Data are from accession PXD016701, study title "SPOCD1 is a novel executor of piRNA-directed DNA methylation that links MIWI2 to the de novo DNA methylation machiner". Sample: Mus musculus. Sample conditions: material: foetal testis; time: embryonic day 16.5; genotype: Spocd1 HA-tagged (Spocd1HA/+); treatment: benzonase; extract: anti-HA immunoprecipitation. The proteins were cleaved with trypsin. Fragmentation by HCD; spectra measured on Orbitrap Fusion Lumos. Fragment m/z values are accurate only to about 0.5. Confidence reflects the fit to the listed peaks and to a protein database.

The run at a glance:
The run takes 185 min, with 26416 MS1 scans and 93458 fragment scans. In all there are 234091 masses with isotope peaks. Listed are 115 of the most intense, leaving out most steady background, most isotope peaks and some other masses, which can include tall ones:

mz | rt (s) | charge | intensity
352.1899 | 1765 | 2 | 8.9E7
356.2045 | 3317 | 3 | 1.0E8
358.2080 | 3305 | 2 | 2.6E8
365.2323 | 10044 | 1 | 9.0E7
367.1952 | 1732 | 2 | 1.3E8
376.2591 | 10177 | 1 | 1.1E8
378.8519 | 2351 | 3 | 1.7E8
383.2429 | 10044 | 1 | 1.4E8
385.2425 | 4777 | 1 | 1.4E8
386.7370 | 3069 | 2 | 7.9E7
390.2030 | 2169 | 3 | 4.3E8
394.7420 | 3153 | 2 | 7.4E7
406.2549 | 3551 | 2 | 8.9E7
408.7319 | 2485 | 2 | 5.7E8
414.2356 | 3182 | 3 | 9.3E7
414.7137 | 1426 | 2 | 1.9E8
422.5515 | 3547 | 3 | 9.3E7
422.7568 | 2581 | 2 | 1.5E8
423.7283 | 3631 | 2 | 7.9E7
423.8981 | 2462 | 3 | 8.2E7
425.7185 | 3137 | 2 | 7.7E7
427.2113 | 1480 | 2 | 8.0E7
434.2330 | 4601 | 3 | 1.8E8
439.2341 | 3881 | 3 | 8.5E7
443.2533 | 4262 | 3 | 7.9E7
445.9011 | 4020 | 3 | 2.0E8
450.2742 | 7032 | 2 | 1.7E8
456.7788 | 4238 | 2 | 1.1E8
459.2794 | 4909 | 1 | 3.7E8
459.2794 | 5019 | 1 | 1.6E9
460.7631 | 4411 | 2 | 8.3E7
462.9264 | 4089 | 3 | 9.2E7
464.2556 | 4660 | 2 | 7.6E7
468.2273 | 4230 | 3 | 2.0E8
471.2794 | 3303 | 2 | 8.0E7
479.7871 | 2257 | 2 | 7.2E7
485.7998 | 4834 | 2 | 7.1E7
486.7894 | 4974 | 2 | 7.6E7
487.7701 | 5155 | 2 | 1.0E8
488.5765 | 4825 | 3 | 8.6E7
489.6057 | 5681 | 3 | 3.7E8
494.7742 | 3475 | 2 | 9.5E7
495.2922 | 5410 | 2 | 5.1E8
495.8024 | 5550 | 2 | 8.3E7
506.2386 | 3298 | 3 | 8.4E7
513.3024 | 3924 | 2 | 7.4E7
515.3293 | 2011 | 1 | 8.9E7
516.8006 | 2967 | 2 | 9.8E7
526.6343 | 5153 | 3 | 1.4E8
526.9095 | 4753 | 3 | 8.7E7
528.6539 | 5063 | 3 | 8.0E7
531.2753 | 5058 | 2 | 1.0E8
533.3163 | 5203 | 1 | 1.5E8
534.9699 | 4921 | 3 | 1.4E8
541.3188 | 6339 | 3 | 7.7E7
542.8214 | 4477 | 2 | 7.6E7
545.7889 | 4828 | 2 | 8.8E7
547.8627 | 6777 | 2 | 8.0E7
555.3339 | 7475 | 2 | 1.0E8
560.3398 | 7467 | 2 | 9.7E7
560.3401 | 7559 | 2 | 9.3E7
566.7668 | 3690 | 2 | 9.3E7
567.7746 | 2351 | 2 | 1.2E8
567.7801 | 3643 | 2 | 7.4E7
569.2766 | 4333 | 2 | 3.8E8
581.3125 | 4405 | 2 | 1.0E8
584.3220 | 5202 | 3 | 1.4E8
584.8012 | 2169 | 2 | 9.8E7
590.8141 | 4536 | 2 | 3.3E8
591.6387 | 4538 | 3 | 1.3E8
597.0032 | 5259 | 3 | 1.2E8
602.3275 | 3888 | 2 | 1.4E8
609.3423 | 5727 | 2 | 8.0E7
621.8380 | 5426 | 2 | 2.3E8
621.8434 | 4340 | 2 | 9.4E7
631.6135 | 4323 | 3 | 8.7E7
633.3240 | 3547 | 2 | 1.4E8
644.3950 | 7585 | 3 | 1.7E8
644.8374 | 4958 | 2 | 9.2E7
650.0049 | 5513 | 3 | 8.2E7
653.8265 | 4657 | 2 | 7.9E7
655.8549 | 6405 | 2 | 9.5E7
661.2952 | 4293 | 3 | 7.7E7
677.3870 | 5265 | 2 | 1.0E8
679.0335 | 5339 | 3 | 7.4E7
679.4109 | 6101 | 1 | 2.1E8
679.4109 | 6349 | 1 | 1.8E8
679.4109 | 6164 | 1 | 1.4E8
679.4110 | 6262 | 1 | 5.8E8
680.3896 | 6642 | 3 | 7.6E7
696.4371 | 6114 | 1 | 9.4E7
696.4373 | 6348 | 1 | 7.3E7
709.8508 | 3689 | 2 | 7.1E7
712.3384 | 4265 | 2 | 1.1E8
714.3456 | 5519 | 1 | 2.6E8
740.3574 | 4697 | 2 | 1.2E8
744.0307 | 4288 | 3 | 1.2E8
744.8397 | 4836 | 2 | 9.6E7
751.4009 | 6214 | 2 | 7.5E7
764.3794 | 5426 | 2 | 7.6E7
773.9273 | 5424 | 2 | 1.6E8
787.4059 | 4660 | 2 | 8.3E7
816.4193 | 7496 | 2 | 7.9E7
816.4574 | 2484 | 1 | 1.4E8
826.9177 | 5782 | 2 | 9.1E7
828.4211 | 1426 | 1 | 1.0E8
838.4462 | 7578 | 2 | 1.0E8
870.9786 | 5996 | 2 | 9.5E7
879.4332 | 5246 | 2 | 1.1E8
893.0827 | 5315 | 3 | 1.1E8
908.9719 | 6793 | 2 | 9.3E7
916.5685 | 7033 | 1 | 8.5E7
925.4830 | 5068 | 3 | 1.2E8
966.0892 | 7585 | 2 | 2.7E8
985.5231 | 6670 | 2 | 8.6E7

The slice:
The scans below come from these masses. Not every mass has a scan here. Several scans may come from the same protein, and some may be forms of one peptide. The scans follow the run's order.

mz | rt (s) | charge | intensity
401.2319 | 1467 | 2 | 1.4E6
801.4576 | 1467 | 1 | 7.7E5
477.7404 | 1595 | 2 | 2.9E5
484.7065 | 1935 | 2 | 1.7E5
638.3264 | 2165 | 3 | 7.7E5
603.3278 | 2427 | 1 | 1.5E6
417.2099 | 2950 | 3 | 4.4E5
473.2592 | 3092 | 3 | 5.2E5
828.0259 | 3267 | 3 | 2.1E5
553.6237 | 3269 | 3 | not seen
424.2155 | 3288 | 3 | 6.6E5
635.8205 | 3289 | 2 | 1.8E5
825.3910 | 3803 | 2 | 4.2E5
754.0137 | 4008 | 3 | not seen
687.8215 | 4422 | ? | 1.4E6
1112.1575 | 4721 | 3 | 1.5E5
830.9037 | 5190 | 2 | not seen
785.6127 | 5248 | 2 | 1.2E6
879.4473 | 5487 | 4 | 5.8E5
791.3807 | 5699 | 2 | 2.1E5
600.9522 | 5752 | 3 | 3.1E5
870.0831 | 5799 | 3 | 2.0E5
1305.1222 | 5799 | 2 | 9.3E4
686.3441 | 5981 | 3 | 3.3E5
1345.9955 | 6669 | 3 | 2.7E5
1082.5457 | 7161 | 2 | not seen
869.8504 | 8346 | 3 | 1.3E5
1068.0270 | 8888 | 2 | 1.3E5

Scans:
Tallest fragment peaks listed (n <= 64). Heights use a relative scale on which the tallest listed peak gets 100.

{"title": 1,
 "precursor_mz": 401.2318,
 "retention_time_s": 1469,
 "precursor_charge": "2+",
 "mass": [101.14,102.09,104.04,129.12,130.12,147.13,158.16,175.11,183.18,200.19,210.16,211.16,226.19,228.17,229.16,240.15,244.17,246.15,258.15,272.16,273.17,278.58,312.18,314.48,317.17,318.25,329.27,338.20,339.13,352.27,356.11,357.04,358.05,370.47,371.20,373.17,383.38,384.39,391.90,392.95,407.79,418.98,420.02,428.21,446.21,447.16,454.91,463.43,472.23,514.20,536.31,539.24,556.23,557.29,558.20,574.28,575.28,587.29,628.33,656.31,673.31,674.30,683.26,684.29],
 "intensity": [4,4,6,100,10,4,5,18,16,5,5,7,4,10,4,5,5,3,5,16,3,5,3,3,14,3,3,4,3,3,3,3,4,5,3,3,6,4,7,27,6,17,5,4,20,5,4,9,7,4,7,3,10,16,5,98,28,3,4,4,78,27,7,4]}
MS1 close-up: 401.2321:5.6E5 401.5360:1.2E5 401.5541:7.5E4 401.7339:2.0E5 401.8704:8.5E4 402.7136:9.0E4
Sequence: KVQEAAR 99%
Protein: SWI/SNF complex subunit SMARCC1 (Smarcc1, P97496)
Labelled peaks:
101.14 → a1
175.11 → y1
200.19 → a2
210.16 → b2-H2O
211.16 → b2-NH3
228.17 → b2
246.15 → y2
317.17 → y3
338.20 → b3-H2O
428.21 → y4-H2O
446.21 → y4
447.16 → y4 isotope
539.24 → b5-NH3
556.23 → b5 or y5-H2O
557.29 → y5-NH3
558.20 → y5-NH3 isotope
574.28 → y5
575.28 → y5 isotope
656.31 → y6-NH3
673.31 → y6
674.30 → y6 isotope

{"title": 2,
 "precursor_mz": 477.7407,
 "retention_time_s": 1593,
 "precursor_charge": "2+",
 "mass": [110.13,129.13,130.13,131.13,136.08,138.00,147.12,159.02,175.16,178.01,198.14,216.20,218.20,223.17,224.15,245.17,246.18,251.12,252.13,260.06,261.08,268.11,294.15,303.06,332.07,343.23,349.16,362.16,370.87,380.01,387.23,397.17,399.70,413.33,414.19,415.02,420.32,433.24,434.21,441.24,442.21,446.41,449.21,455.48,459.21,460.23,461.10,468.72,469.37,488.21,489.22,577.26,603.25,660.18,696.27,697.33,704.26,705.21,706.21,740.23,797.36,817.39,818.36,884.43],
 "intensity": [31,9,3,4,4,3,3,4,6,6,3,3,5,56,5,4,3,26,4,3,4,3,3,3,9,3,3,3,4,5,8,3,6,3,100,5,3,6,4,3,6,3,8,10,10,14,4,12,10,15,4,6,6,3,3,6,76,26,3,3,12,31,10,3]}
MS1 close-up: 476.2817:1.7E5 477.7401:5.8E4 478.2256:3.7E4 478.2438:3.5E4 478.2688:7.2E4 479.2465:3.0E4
Sequence: HITDQQGR 99%
Protein: Krev interaction trapped protein 1 (Krit1, Q6S5J6)
Labelled peaks:
175.16 → y1
223.17 → a2
251.12 → b2
343.23 → y3-NH3
449.21 → b4-H2O
468.72 → precursor-H2O++
488.21 → y4
489.22 → y4 isotope
577.26 → b5-H2O
603.25 → y5
704.26 → y6
705.21 → y6 isotope
817.39 → y7
818.36 → y7 isotope

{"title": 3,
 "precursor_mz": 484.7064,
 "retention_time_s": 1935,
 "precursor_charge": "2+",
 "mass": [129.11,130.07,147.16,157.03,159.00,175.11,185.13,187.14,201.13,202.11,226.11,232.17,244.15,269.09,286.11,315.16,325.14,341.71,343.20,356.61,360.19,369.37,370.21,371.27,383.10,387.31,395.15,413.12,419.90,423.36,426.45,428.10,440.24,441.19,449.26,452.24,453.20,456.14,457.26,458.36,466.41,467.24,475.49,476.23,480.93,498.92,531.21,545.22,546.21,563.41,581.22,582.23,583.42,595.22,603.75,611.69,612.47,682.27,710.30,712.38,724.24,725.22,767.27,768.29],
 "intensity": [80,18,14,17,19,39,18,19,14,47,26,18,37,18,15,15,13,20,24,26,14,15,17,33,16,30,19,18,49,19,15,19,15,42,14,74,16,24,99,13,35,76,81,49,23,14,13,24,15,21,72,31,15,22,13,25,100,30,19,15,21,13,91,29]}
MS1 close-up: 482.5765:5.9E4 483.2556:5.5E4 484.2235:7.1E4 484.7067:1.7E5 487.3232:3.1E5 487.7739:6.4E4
Sequence: SNGEEGYGR 99%
Protein: Anaphase-promoting complex subunit 5 (Anapc5, Q8BTZ4)
Labelled peaks:
175.11 → y1
185.13 → b2-NH3
202.11 → b2
232.17 → y2
370.21 → b4-H2O
395.15 → y3
441.19 → y8++
452.24 → y4
453.20 → y4 isotope
475.49 → precursor-H2O++
581.22 → y5
582.23 → y5 isotope
710.30 → y6
767.27 → y7
768.29 → y7 isotope

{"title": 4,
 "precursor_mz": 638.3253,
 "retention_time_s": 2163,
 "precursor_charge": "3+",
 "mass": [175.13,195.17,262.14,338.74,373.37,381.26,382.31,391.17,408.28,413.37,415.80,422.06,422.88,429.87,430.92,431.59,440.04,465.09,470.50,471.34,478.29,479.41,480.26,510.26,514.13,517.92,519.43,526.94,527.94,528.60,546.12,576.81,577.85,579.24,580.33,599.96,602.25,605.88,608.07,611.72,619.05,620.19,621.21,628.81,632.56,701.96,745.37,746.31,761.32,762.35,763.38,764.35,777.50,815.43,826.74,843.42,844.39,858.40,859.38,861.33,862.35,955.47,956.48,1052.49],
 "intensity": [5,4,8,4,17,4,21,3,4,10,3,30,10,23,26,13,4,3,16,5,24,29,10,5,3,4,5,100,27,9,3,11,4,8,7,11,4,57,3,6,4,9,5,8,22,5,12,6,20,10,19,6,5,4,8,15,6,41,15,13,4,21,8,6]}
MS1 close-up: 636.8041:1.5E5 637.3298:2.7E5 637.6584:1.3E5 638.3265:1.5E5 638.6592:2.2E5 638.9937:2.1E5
Sequence: KRKPS(ph)PSPPPPTATESR 90%; alternatively KRKPSPS(ph)PPPPTATESR 5%
The fragments leave the site open.
Protein: SWI/SNF complex subunit SMARCC1 (Smarcc1, P97496)
Labelled peaks for the leading candidate:
175.13 → y1
262.14 → y2
338.74 → b6-H3PO4++
381.26 → y7++
382.31 → b7-H3PO4++
391.17 → y3
413.37 → b3
429.87 → y8++
430.92 → b8-H3PO4++
478.29 → y9++
479.41 → b9-H3PO4++
510.26 → b4
526.94 → y10++
528.60 → b9++
576.81 → b10++ or b11-H3PO4++
605.88 → precursor-H3PO4+++
632.56 → precursor-H2O+++
701.96 → y14-H3PO4++
761.32 → y7
762.35 → y7 isotope
763.38 → b7-H3PO4
764.35 → b7-H3PO4 isotope
777.50 → b15-H3PO4++
843.42 → b7-H2O
858.40 → y8
859.38 → y8 isotope
861.33 → b7
862.35 → b7 isotope
955.47 → y9
956.48 → y9 isotope
1052.49 → y10

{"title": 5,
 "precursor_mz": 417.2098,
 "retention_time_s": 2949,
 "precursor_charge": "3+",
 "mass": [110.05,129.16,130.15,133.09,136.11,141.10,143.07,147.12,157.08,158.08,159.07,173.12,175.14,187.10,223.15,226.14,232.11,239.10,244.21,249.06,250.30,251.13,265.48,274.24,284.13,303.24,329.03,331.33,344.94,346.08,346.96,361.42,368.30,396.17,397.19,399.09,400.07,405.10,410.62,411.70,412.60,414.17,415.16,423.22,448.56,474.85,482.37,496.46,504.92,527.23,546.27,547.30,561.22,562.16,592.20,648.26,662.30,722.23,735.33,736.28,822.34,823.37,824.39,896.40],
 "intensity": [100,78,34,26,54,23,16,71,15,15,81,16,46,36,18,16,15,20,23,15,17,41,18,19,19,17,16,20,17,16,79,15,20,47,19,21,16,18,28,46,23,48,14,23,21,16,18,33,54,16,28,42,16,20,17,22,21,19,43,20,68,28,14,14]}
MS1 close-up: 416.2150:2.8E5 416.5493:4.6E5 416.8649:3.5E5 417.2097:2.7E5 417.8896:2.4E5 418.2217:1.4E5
Sequence: AGLWSSSEEKR 99%
Protein: Protein kinase C binding protein 1 (Zmynd8, Q80Y82)
Labelled peaks:
129.16 → b2
157.08 → y1-H2O
158.08 → y1-NH3
159.07 → immonium W
175.14 → y1
303.24 → y2
368.30 → y6++
504.92 → y8++
561.22 → y4
648.26 → y5
735.33 → y6
736.28 → y6 isotope
822.34 → y7
823.37 → y7 isotope

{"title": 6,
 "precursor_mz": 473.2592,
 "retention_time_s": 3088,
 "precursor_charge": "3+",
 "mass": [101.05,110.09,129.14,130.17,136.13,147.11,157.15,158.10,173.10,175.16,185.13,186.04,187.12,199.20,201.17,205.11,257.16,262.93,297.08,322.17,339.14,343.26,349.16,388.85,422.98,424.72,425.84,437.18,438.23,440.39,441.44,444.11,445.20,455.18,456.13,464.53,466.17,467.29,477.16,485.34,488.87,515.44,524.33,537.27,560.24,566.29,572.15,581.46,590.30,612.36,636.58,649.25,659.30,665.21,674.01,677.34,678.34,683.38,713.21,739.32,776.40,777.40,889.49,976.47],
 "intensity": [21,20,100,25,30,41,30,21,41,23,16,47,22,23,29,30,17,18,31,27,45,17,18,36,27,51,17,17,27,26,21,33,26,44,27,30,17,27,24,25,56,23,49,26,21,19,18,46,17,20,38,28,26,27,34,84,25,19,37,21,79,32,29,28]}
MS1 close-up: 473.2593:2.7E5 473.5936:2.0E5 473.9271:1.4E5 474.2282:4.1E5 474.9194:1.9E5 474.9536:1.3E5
Sequence: AGQNASIVSLKSDK 99%
Protein: RNA cytidine acetyltransferase (Nat10, Q8K224)
Labelled peaks:
101.05 → a2
147.11 → y1
175.16 → y3++
257.16 → b3
339.14 → y6++
349.16 → y3
388.85 → y7++
467.29 → precursor-H2O+++
477.16 → y4
488.87 → y9++
515.44 → y10-H2O++
524.33 → y10++
581.46 → y11++
590.30 → y5
636.58 → b13++
659.30 → y6-H2O
674.01 → y13++
677.34 → y6
678.34 → y6 isotope
776.40 → y7
777.40 → y7 isotope
889.49 → y8
976.47 → y9

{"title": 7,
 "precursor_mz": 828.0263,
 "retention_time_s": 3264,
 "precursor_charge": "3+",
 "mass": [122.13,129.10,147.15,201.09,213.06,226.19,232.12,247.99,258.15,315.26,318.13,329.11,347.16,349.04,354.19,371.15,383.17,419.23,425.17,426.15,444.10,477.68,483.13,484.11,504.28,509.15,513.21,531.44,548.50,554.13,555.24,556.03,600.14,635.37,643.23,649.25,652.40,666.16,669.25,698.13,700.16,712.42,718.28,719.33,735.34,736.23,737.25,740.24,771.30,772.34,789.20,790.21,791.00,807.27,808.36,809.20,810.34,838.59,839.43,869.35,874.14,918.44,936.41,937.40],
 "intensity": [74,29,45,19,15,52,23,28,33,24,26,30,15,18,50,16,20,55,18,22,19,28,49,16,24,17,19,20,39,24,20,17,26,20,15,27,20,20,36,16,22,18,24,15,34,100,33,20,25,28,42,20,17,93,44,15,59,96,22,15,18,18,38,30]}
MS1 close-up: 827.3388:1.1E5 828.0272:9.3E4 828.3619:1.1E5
Sequence: SC(cam)TQSATAPQQEADAEASTETGNK 99%
Protein: Protein kinase C binding protein 1 (Zmynd8, Q80Y82)
Labelled peaks:
147.15 → y1
247.99 → b2
318.13 → y3
349.04 → b3
419.23 → y4
504.28 → y10++
649.25 → y6
718.28 → b7-H2O or y7-H2O
736.23 → b7 or y7
807.27 → b8 or y8
838.59 → y16++ or b16++
874.14 → y17++ or b17++
936.41 → y9

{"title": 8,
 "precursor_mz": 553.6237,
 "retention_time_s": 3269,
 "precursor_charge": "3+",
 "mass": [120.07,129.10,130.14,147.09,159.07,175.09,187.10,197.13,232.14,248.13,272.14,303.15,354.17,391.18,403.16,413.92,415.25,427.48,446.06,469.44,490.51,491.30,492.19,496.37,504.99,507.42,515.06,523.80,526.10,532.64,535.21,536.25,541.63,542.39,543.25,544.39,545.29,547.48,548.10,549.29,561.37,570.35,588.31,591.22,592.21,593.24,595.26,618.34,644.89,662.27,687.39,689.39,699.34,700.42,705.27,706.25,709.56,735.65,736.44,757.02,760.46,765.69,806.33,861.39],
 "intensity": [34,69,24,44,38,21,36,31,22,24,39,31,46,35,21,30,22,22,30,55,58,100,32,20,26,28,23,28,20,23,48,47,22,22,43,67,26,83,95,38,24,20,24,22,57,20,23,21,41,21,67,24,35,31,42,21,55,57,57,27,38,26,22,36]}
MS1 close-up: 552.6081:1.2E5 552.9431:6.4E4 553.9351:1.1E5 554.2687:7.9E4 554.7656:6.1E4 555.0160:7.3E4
Sequence: QLELEKQQAVDETK 99%
Protein: Protein kinase C binding protein 1 (Zmynd8, Q80Y82)
Labelled peaks:
129.10 → y1-H2O
147.09 → y1
248.13 → y2
523.80 → y9++
535.21 → b9++
588.31 → y10++
591.22 → y5
595.26 → b5-H2O
644.89 → y11++
662.27 → y6
709.56 → y12++
757.02 → b13++ or y13-H2O++

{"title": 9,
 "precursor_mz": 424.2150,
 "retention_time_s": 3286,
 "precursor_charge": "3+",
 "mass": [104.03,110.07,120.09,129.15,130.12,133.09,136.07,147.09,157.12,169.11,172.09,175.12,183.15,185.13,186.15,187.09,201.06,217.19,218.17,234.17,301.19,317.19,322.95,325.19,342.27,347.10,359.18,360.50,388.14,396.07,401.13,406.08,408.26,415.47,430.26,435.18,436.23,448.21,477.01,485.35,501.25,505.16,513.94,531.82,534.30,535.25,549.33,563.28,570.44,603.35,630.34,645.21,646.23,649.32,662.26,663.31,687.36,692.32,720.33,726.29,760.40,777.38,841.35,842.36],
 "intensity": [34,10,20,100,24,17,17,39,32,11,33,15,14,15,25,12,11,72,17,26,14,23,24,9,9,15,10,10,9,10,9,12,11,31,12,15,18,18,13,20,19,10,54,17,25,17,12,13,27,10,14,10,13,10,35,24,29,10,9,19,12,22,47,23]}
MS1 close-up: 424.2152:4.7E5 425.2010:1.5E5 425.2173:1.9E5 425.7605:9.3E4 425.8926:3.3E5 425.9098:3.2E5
Sequence: MIGKDYDTLSK 99%
Protein: BAR/IMD domain-containing adapter protein 2-like 1 (Baiap2l1, Q9DBJ3)
Labelled peaks:
104.03 → immonium M
129.15 → y1-H2O
136.07 → immonium Y
147.09 → y1
217.19 → a2
234.17 → y2
347.10 → y3
430.26 → b4
448.21 → y4
485.35 → y8++
513.94 → y9++
563.28 → y5
570.44 → y10++
726.29 → y6
841.35 → y7
842.36 → y7 isotope

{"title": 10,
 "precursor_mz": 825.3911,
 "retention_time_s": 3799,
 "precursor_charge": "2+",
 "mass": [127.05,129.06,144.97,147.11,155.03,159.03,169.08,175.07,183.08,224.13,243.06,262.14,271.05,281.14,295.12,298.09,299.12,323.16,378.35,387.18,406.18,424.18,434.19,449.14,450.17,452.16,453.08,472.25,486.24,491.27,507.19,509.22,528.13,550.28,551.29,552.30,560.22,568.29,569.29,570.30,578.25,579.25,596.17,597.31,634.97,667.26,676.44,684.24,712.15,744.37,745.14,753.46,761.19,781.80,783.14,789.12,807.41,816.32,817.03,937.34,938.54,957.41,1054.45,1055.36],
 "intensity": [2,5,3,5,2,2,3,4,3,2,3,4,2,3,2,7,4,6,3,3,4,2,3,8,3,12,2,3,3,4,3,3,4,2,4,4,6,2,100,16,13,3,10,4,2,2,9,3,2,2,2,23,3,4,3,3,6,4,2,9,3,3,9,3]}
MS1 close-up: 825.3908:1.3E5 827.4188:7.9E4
Sequence: SGPGPAEPGSEDPPLSR 99%
Protein: Egl nine homolog 1 (Egln1, Q91YE3)
Labelled peaks:
127.05 → b2-H2O
144.97 → b2
175.07 → y1
224.13 → b3-H2O
262.14 → y2
271.05 → a4
281.14 → b4-H2O
299.12 → b4
449.14 → b6-H2O
472.25 → y4
551.29 → y5-H2O
552.30 → y5-NH3
568.29 → a7
569.29 → y5
570.30 → y5 isotope
578.25 → b7-H2O
579.25 → b7-H2O isotope
596.17 → b7
597.31 → b7 isotope
676.44 → y13++
684.24 → y6
753.46 → y15++
781.80 → y16++
957.41 → y9
1054.45 → y10
1055.36 → y10 isotope

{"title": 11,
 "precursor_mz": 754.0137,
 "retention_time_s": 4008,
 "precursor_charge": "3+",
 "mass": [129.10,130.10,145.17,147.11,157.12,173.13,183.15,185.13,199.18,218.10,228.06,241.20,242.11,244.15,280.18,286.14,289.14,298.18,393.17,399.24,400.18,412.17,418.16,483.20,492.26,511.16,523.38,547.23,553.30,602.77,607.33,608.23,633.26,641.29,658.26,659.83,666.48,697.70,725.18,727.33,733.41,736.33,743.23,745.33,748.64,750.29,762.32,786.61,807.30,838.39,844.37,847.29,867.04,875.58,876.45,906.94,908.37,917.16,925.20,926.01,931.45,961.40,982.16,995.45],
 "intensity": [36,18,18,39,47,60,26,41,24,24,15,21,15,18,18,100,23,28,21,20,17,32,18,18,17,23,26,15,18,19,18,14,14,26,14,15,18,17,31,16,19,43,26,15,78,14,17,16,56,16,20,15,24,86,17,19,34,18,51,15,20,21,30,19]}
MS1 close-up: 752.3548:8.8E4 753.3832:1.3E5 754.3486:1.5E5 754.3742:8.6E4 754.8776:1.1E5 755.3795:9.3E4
Sequence: SPLNVC(cam)EENKQNNWEEAAK 99%
Protein: Krev interaction trapped protein 1 (Krit1, Q6S5J6)
Labelled peaks:
129.10 → y1-H2O
145.17 → y3++
147.11 → y1
157.12 → a2
185.13 → b2
218.10 → y2
289.14 → y3
298.18 → b3
412.17 → b4
418.16 → y4
511.16 → b5
547.23 → y5
641.29 → b11-H2O++
666.48 → y11++
725.18 → y18+++
733.41 → y6
847.29 → y7
875.58 → y14++
925.20 → y15++
961.40 → y8
982.16 → y16++

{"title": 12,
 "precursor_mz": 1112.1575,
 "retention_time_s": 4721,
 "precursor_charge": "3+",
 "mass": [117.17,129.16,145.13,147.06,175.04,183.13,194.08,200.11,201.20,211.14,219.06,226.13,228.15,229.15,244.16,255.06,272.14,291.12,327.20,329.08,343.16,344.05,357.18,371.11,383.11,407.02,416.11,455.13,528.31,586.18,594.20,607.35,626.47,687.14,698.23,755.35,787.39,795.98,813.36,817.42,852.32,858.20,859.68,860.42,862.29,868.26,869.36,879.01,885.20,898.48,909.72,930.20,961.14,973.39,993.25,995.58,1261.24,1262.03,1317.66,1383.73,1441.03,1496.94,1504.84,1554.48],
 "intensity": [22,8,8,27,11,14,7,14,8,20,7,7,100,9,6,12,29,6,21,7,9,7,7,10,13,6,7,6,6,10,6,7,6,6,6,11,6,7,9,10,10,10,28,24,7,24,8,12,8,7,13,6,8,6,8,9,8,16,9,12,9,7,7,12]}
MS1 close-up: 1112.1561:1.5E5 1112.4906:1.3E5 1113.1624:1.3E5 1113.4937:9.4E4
Sequence: VQVQDNEGC(cam)SVEATVKDN(deam)GNGTYSC(cam)SYVPR 45%; alternatively VQVQDNEGC(cam)SVEATVKDNGN(deam)GTYSC(cam)SYVPR 35%
The fragments leave the site open.
Protein: Filamin-A (Flna, Q8BTM8), if the peptide is right
Labelled peaks for the leading candidate:
175.04 → y1
200.11 → a2
211.14 → b2-NH3
228.15 → b2
255.06 → y2-NH3
272.14 → y2
327.20 → b3
371.11 → y3
455.13 → b4
795.98 → y14++
813.36 → b7
852.32 → b8-H2O
859.68 → y15++
868.26 → y7
869.36 → y7 isotope
909.72 → y16++
995.58 → y18++
1262.03 → y23++
1441.03 → y26++
1504.84 → y27++
1554.48 → y28++

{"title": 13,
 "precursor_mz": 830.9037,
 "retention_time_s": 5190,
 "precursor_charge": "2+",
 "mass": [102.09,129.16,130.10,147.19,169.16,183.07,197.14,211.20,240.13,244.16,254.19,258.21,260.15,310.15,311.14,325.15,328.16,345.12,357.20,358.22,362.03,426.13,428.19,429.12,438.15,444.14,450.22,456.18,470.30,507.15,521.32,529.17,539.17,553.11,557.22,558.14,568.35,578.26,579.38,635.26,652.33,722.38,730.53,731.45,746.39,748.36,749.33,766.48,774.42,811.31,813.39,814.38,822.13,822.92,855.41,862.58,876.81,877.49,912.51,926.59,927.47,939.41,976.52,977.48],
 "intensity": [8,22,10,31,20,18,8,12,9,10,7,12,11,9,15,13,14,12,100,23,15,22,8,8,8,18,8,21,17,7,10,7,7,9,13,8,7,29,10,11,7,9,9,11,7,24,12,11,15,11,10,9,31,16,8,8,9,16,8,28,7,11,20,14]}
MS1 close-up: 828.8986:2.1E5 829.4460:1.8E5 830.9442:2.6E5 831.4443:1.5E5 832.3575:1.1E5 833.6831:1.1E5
Sequence: not identified

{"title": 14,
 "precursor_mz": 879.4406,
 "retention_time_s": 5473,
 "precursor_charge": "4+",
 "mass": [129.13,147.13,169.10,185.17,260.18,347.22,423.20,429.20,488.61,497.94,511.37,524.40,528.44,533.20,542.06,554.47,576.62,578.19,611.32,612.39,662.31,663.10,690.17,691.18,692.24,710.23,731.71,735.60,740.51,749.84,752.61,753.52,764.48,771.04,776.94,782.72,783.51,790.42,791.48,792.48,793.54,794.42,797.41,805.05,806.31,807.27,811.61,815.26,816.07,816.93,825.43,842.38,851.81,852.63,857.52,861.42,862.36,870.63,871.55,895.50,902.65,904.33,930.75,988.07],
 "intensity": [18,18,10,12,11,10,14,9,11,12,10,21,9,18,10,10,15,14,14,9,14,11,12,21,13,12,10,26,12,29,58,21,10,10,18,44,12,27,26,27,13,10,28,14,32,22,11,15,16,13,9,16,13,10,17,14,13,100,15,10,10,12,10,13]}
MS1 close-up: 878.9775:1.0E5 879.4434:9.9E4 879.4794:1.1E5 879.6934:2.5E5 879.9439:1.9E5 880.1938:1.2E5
Sequence: APVSRPDATSTSPSDANGTAKPPFLSGENPFATVK 99%
Protein: BAR/IMD domain-containing adapter protein 2-like 1 (Baiap2l1, Q9DBJ3)
Labelled peaks:
129.13 → y1-H2O
147.13 → y1
169.10 → b2
347.22 → y3
511.37 → b5
662.31 → y6
735.60 → b15++
752.61 → y14++
771.04 → b16++
782.72 → y23+++
895.50 → b9
902.65 → y17++
988.07 → y19++

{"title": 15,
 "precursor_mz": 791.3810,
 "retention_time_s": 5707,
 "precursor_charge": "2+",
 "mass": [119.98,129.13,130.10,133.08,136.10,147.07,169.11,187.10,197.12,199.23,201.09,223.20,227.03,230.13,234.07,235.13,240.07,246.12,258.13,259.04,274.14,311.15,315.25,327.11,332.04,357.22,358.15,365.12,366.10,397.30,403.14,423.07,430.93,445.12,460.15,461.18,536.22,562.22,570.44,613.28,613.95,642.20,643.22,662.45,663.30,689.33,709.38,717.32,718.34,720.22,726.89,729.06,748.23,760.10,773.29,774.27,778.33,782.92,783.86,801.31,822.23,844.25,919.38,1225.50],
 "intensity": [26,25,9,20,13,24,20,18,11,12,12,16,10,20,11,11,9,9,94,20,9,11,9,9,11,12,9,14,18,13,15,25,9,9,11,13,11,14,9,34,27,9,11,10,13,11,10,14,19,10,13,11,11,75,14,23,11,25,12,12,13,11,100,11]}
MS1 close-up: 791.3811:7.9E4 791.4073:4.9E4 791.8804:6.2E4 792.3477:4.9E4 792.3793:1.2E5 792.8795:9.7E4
Sequence: AWVPVNNC(cam)YLMSK 99%
Protein: Protein kinase C binding protein 1 (Zmynd8, Q80Y82)
Labelled peaks:
129.13 → y1-H2O
136.10 → immonium Y
147.07 → y1
230.13 → a2
234.07 → y2
240.07 → b2-H2O
258.13 → b2
357.22 → b3
365.12 → y3
460.15 → y4-H2O
461.18 → y4-NH3
613.28 → y10++
801.31 → y6
1225.50 → y10

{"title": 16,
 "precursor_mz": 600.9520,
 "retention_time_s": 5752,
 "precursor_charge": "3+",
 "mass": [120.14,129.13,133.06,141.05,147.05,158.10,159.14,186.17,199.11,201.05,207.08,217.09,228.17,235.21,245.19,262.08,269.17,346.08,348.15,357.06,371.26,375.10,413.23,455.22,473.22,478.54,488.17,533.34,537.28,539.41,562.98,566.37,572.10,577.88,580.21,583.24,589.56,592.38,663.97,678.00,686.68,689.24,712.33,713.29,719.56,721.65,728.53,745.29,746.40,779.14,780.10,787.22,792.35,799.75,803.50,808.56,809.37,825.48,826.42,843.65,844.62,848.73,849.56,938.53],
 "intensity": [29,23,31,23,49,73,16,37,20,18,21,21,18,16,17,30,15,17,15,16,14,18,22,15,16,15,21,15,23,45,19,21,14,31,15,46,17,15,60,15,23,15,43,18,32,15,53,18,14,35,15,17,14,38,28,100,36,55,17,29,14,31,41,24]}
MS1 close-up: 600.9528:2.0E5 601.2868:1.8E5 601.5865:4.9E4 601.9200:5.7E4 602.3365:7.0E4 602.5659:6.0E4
Sequence: NAC(cam)EGDSELLSHLLDK 99%
Protein: Krev interaction trapped protein 1 (Krit1, Q6S5J6)
Labelled peaks:
147.05 → y1
158.10 → a2
186.17 → b2
262.08 → y2
346.08 → b3
375.10 → y3
413.23 → y7++
488.17 → y4
539.41 → y14+++
577.88 → y10++
663.97 → y12++
712.33 → y6
713.29 → y6 isotope
728.53 → y13++
808.56 → y14++
825.48 → y7
826.42 → y7 isotope
938.53 → y8

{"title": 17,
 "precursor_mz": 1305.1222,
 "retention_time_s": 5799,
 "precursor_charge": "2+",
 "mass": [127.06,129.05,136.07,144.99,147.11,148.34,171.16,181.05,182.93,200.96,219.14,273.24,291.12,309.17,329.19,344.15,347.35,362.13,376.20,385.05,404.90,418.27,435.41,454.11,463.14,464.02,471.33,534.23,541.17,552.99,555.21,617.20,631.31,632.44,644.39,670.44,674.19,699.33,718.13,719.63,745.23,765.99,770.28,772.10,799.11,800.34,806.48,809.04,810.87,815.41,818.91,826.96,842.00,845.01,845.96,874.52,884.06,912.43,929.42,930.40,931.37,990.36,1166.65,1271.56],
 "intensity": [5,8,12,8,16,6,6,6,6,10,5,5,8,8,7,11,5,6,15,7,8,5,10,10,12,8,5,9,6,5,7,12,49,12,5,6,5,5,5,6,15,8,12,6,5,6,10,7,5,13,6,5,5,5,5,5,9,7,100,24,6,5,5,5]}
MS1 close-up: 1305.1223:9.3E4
Sequence: TPYTPNNQYQMLLDPSNPSAGTAK via the M+1 peak 90%
Protein: Protein kinase C binding protein 1 (Zmynd8, Q80Y82)
Labelled peaks:
129.05 → y1-H2O
136.07 → immonium Y
147.11 → y1
171.16 → a2
181.05 → b2-H2O
344.15 → b3-H2O
362.13 → b3
376.20 → y4
463.14 → b4
534.23 → y6
631.31 → y7
632.44 → y7 isotope
674.19 → b6
745.23 → y8
770.28 → b7-H2O
815.41 → y9-NH3
912.43 → y10-NH3
929.42 → y10
930.40 → y10 isotope

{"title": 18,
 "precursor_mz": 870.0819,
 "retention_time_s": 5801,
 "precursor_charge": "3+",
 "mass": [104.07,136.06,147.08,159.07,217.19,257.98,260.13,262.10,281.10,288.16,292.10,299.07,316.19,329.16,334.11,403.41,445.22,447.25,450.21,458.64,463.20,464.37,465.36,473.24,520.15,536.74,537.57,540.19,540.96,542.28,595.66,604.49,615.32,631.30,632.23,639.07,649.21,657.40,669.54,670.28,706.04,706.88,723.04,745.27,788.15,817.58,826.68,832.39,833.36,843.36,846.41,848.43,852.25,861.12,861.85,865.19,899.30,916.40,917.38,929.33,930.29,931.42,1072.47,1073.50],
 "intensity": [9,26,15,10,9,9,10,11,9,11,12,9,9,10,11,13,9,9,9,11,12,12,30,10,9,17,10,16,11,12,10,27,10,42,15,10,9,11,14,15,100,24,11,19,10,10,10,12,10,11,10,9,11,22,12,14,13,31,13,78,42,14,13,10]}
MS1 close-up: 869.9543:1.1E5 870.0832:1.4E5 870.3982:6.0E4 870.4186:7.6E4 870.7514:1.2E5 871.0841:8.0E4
Sequence: TPYTPNNQYQMLLDPSNPSAGTAK 90%
Protein: Protein kinase C binding protein 1 (Zmynd8, Q80Y82)
Labelled peaks:
104.07 → immonium M
136.06 → immonium Y
147.08 → y1
316.19 → y7++
334.11 → a3
445.22 → b4-H2O
447.25 → y5
463.20 → b4
465.36 → y10++
542.28 → b5-H2O
631.30 → y7
632.23 → y7 isotope
745.27 → y8
832.39 → y9
916.40 → b8
917.38 → b8 isotope
929.33 → y10
930.29 → y10 isotope
1072.47 → b19-H2O++

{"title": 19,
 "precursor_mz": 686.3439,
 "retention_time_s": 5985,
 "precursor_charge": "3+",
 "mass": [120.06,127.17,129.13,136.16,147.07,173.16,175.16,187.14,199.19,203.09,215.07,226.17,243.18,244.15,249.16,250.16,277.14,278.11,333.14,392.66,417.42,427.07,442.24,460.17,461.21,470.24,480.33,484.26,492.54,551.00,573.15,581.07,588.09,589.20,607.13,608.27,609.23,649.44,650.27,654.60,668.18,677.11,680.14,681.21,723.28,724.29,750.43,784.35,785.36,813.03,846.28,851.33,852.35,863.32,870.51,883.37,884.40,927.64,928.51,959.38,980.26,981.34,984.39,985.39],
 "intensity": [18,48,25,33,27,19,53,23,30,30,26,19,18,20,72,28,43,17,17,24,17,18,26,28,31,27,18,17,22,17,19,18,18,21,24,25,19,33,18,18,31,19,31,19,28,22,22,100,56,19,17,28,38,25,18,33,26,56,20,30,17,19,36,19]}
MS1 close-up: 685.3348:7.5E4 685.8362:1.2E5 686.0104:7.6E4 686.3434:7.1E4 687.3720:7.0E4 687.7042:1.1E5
Sequence: unidentified

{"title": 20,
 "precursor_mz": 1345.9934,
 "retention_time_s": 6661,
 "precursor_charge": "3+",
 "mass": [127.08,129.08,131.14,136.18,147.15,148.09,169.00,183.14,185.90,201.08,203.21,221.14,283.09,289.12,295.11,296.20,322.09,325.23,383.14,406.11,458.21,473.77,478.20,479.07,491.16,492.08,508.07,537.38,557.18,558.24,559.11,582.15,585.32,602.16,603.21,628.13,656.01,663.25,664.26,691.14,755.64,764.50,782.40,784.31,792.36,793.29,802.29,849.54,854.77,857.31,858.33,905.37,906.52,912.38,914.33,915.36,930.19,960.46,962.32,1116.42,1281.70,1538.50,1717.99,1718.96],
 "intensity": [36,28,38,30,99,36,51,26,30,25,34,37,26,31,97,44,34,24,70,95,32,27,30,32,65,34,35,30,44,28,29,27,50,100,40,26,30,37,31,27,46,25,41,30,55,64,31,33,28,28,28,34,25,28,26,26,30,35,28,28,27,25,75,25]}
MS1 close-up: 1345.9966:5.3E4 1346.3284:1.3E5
Sequence: YGGQPVPNFPSKLQVEPAVDTSGVQC(cam)YGPGIEGQGVFR via the M+1 peak 80%
Protein: Filamin-A (Flna, Q8BTM8), if the peptide is right
Labelled peaks:
221.14 → b2
322.09 → y2
406.11 → b4
478.20 → y4
559.11 → y11++
602.16 → b6
603.21 → b6 isotope
663.25 → y6
784.31 → y14++
792.36 → y7
905.37 → y8
906.52 → y8 isotope
960.46 → b9
962.32 → y9
1116.42 → y11
1538.50 → y29++

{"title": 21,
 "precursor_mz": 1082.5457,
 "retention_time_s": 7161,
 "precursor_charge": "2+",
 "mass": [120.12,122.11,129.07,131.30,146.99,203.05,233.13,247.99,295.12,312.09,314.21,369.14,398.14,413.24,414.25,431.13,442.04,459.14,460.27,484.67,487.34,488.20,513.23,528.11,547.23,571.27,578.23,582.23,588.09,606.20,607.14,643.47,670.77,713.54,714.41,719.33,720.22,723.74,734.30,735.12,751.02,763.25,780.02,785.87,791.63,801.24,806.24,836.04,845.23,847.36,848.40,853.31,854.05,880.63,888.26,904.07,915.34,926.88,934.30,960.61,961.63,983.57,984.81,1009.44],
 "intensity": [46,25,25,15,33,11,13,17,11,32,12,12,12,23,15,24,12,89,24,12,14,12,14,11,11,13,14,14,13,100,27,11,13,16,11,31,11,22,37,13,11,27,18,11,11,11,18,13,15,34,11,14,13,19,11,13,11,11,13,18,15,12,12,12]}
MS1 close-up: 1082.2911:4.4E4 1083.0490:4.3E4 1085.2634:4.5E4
Sequence: (pyro)-QAEFFLSQQAALLKNDETK 99%
Protein: Anaphase-promoting complex subunit 5 (Anapc5, Q8BTZ4)
Labelled peaks:
120.12 → immonium F
129.07 → y1-H2O
146.99 → y1
247.99 → y2
295.12 → b3-NH3
312.09 → b3
431.13 → a4
442.04 → b4-NH3
459.14 → b4
460.27 → b4 isotope
578.23 → a5
588.09 → b5-H2O
606.20 → y5 or b5
719.33 → b6
720.22 → b6 isotope
734.30 → y6
735.12 → y6 isotope
780.02 → y14++ or b14++
806.24 → b7
847.36 → y7
848.40 → y7 isotope
934.30 → b8
960.61 → y8

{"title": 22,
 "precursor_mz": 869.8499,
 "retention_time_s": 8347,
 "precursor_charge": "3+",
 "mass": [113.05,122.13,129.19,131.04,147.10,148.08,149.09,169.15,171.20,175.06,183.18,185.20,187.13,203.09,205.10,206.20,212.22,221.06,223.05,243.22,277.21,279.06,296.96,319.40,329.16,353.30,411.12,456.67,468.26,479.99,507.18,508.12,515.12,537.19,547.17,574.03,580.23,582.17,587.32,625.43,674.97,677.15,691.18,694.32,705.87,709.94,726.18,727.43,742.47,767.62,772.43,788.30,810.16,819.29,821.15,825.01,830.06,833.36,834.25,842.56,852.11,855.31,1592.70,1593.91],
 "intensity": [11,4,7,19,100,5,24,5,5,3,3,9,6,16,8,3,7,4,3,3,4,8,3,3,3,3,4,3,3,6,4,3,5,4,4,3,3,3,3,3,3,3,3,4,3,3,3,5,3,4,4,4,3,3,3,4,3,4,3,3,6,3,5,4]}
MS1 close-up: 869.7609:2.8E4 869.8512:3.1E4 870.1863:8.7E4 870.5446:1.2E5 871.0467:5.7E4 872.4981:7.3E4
Sequence: unknown

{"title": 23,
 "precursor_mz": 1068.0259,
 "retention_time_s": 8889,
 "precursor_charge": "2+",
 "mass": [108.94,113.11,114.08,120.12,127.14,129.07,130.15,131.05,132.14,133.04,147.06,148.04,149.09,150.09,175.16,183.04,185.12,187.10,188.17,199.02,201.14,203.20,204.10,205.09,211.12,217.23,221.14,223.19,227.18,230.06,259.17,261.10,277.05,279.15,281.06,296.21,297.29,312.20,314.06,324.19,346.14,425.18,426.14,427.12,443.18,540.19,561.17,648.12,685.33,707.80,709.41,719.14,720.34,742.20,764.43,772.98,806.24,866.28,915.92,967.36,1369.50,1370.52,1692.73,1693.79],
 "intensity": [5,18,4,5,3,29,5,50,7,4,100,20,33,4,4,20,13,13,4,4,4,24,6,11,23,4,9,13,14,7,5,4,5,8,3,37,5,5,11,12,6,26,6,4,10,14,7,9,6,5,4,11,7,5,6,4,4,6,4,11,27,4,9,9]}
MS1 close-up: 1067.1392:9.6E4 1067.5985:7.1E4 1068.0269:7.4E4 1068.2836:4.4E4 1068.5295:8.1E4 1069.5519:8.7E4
Sequence: (ac)-ALSEPILPSFATFASPC(cam)ER 99%
Protein: Krueppel-like factor 2 (Klf2, Q60843)
Labelled peaks:
120.12 → immonium F
175.16 → y1
199.02 → a2
227.18 → b2
296.21 → b3-H2O
314.06 → b3
425.18 → b4-H2O
443.18 → b4
540.19 → b5
561.17 → y4
648.12 → y5
685.33 → y12++
719.14 → y6
866.28 → y7
967.36 → y8
1369.50 → y12
1370.52 → y12 isotope
1692.73 → y15
1693.79 → y15 isotope

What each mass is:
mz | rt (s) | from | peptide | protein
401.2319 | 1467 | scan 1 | KVQEAAR | Smarcc1
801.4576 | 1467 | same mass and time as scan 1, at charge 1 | KVQEAAR | Smarcc1
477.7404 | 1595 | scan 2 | HITDQQGR | Krit1
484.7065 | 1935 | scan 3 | SNGEEGYGR | Anapc5
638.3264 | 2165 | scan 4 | KRKPS(ph)PSPPPPTATESR (site uncertain) | Smarcc1
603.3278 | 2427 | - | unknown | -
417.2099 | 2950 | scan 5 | AGLWSSSEEKR | Zmynd8
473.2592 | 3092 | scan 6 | AGQNASIVSLKSDK | Nat10
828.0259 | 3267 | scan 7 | SC(cam)TQSATAPQQEADAEASTETGNK | Zmynd8
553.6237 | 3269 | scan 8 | QLELEKQQAVDETK | Zmynd8
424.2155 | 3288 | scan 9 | MIGKDYDTLSK | Baiap2l1
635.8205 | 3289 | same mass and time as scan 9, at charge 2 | MIGKDYDTLSK | Baiap2l1
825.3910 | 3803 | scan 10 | SGPGPAEPGSEDPPLSR | Egln1
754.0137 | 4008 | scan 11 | SPLNVC(cam)EENKQNNWEEAAK | Krit1
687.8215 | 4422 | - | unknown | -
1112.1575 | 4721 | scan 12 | VQVQDNEGC(cam)SVEATVKDN(deam)GNGTYSC(cam)SYVPR (only a guess) | Flna, if the peptide is right
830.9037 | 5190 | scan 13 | unknown | -
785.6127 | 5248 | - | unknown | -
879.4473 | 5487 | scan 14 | APVSRPDATSTSPSDANGTAKPPFLSGENPFATVK | Baiap2l1
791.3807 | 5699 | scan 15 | AWVPVNNC(cam)YLMSK | Zmynd8
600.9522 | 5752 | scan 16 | NAC(cam)EGDSELLSHLLDK | Krit1
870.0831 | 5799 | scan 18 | TPYTPNNQYQMLLDPSNPSAGTAK | Zmynd8
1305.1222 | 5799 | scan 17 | TPYTPNNQYQMLLDPSNPSAGTAK via the M+1 peak | Zmynd8
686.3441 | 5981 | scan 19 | unknown | -
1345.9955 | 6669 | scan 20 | YGGQPVPNFPSKLQVEPAVDTSGVQC(cam)YGPGIEGQGVFR via the M+1 peak (uncertain) | Flna, if the peptide is right
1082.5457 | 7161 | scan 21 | (pyro)-QAEFFLSQQAALLKNDETK | Anapc5
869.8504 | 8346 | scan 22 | unknown | -
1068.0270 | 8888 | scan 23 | (ac)-ALSEPILPSFATFASPC(cam)ER | Klf2

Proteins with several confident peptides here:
- Scans 1 and 4: 2 peptides of SWI/SNF complex subunit SMARCC1 (Smarcc1, P97496). These scans cover residues 323-339 and 739-745 of its 1104 residues.
- Scans 2, 11 and 16: 3 peptides of Krev interaction trapped protein 1 (Krit1, Q6S5J6). These scans cover residues 295-310 and 383-409 of its 736 residues.
- Scans 3 and 21: 2 peptides of Anaphase-promoting complex subunit 5 (Anapc5, Q8BTZ4). These scans cover residues 196-214 and 275-283 of its 740 residues.
- Scans 5, 7, 8, 15, 17 and 18: 5 peptides of Protein kinase C binding protein 1 (Zmynd8, Q80Y82). These scans cover residues 338-350, 391-414, 1046-1059, 1097-1120 and 1214-1224 of its 1255 residues.
- Scans 9 and 14: 2 peptides of BAR/IMD domain-containing adapter protein 2-like 1 (Baiap2l1, Q9DBJ3). These scans cover residues 269-279 and 465-499 of its 514 residues.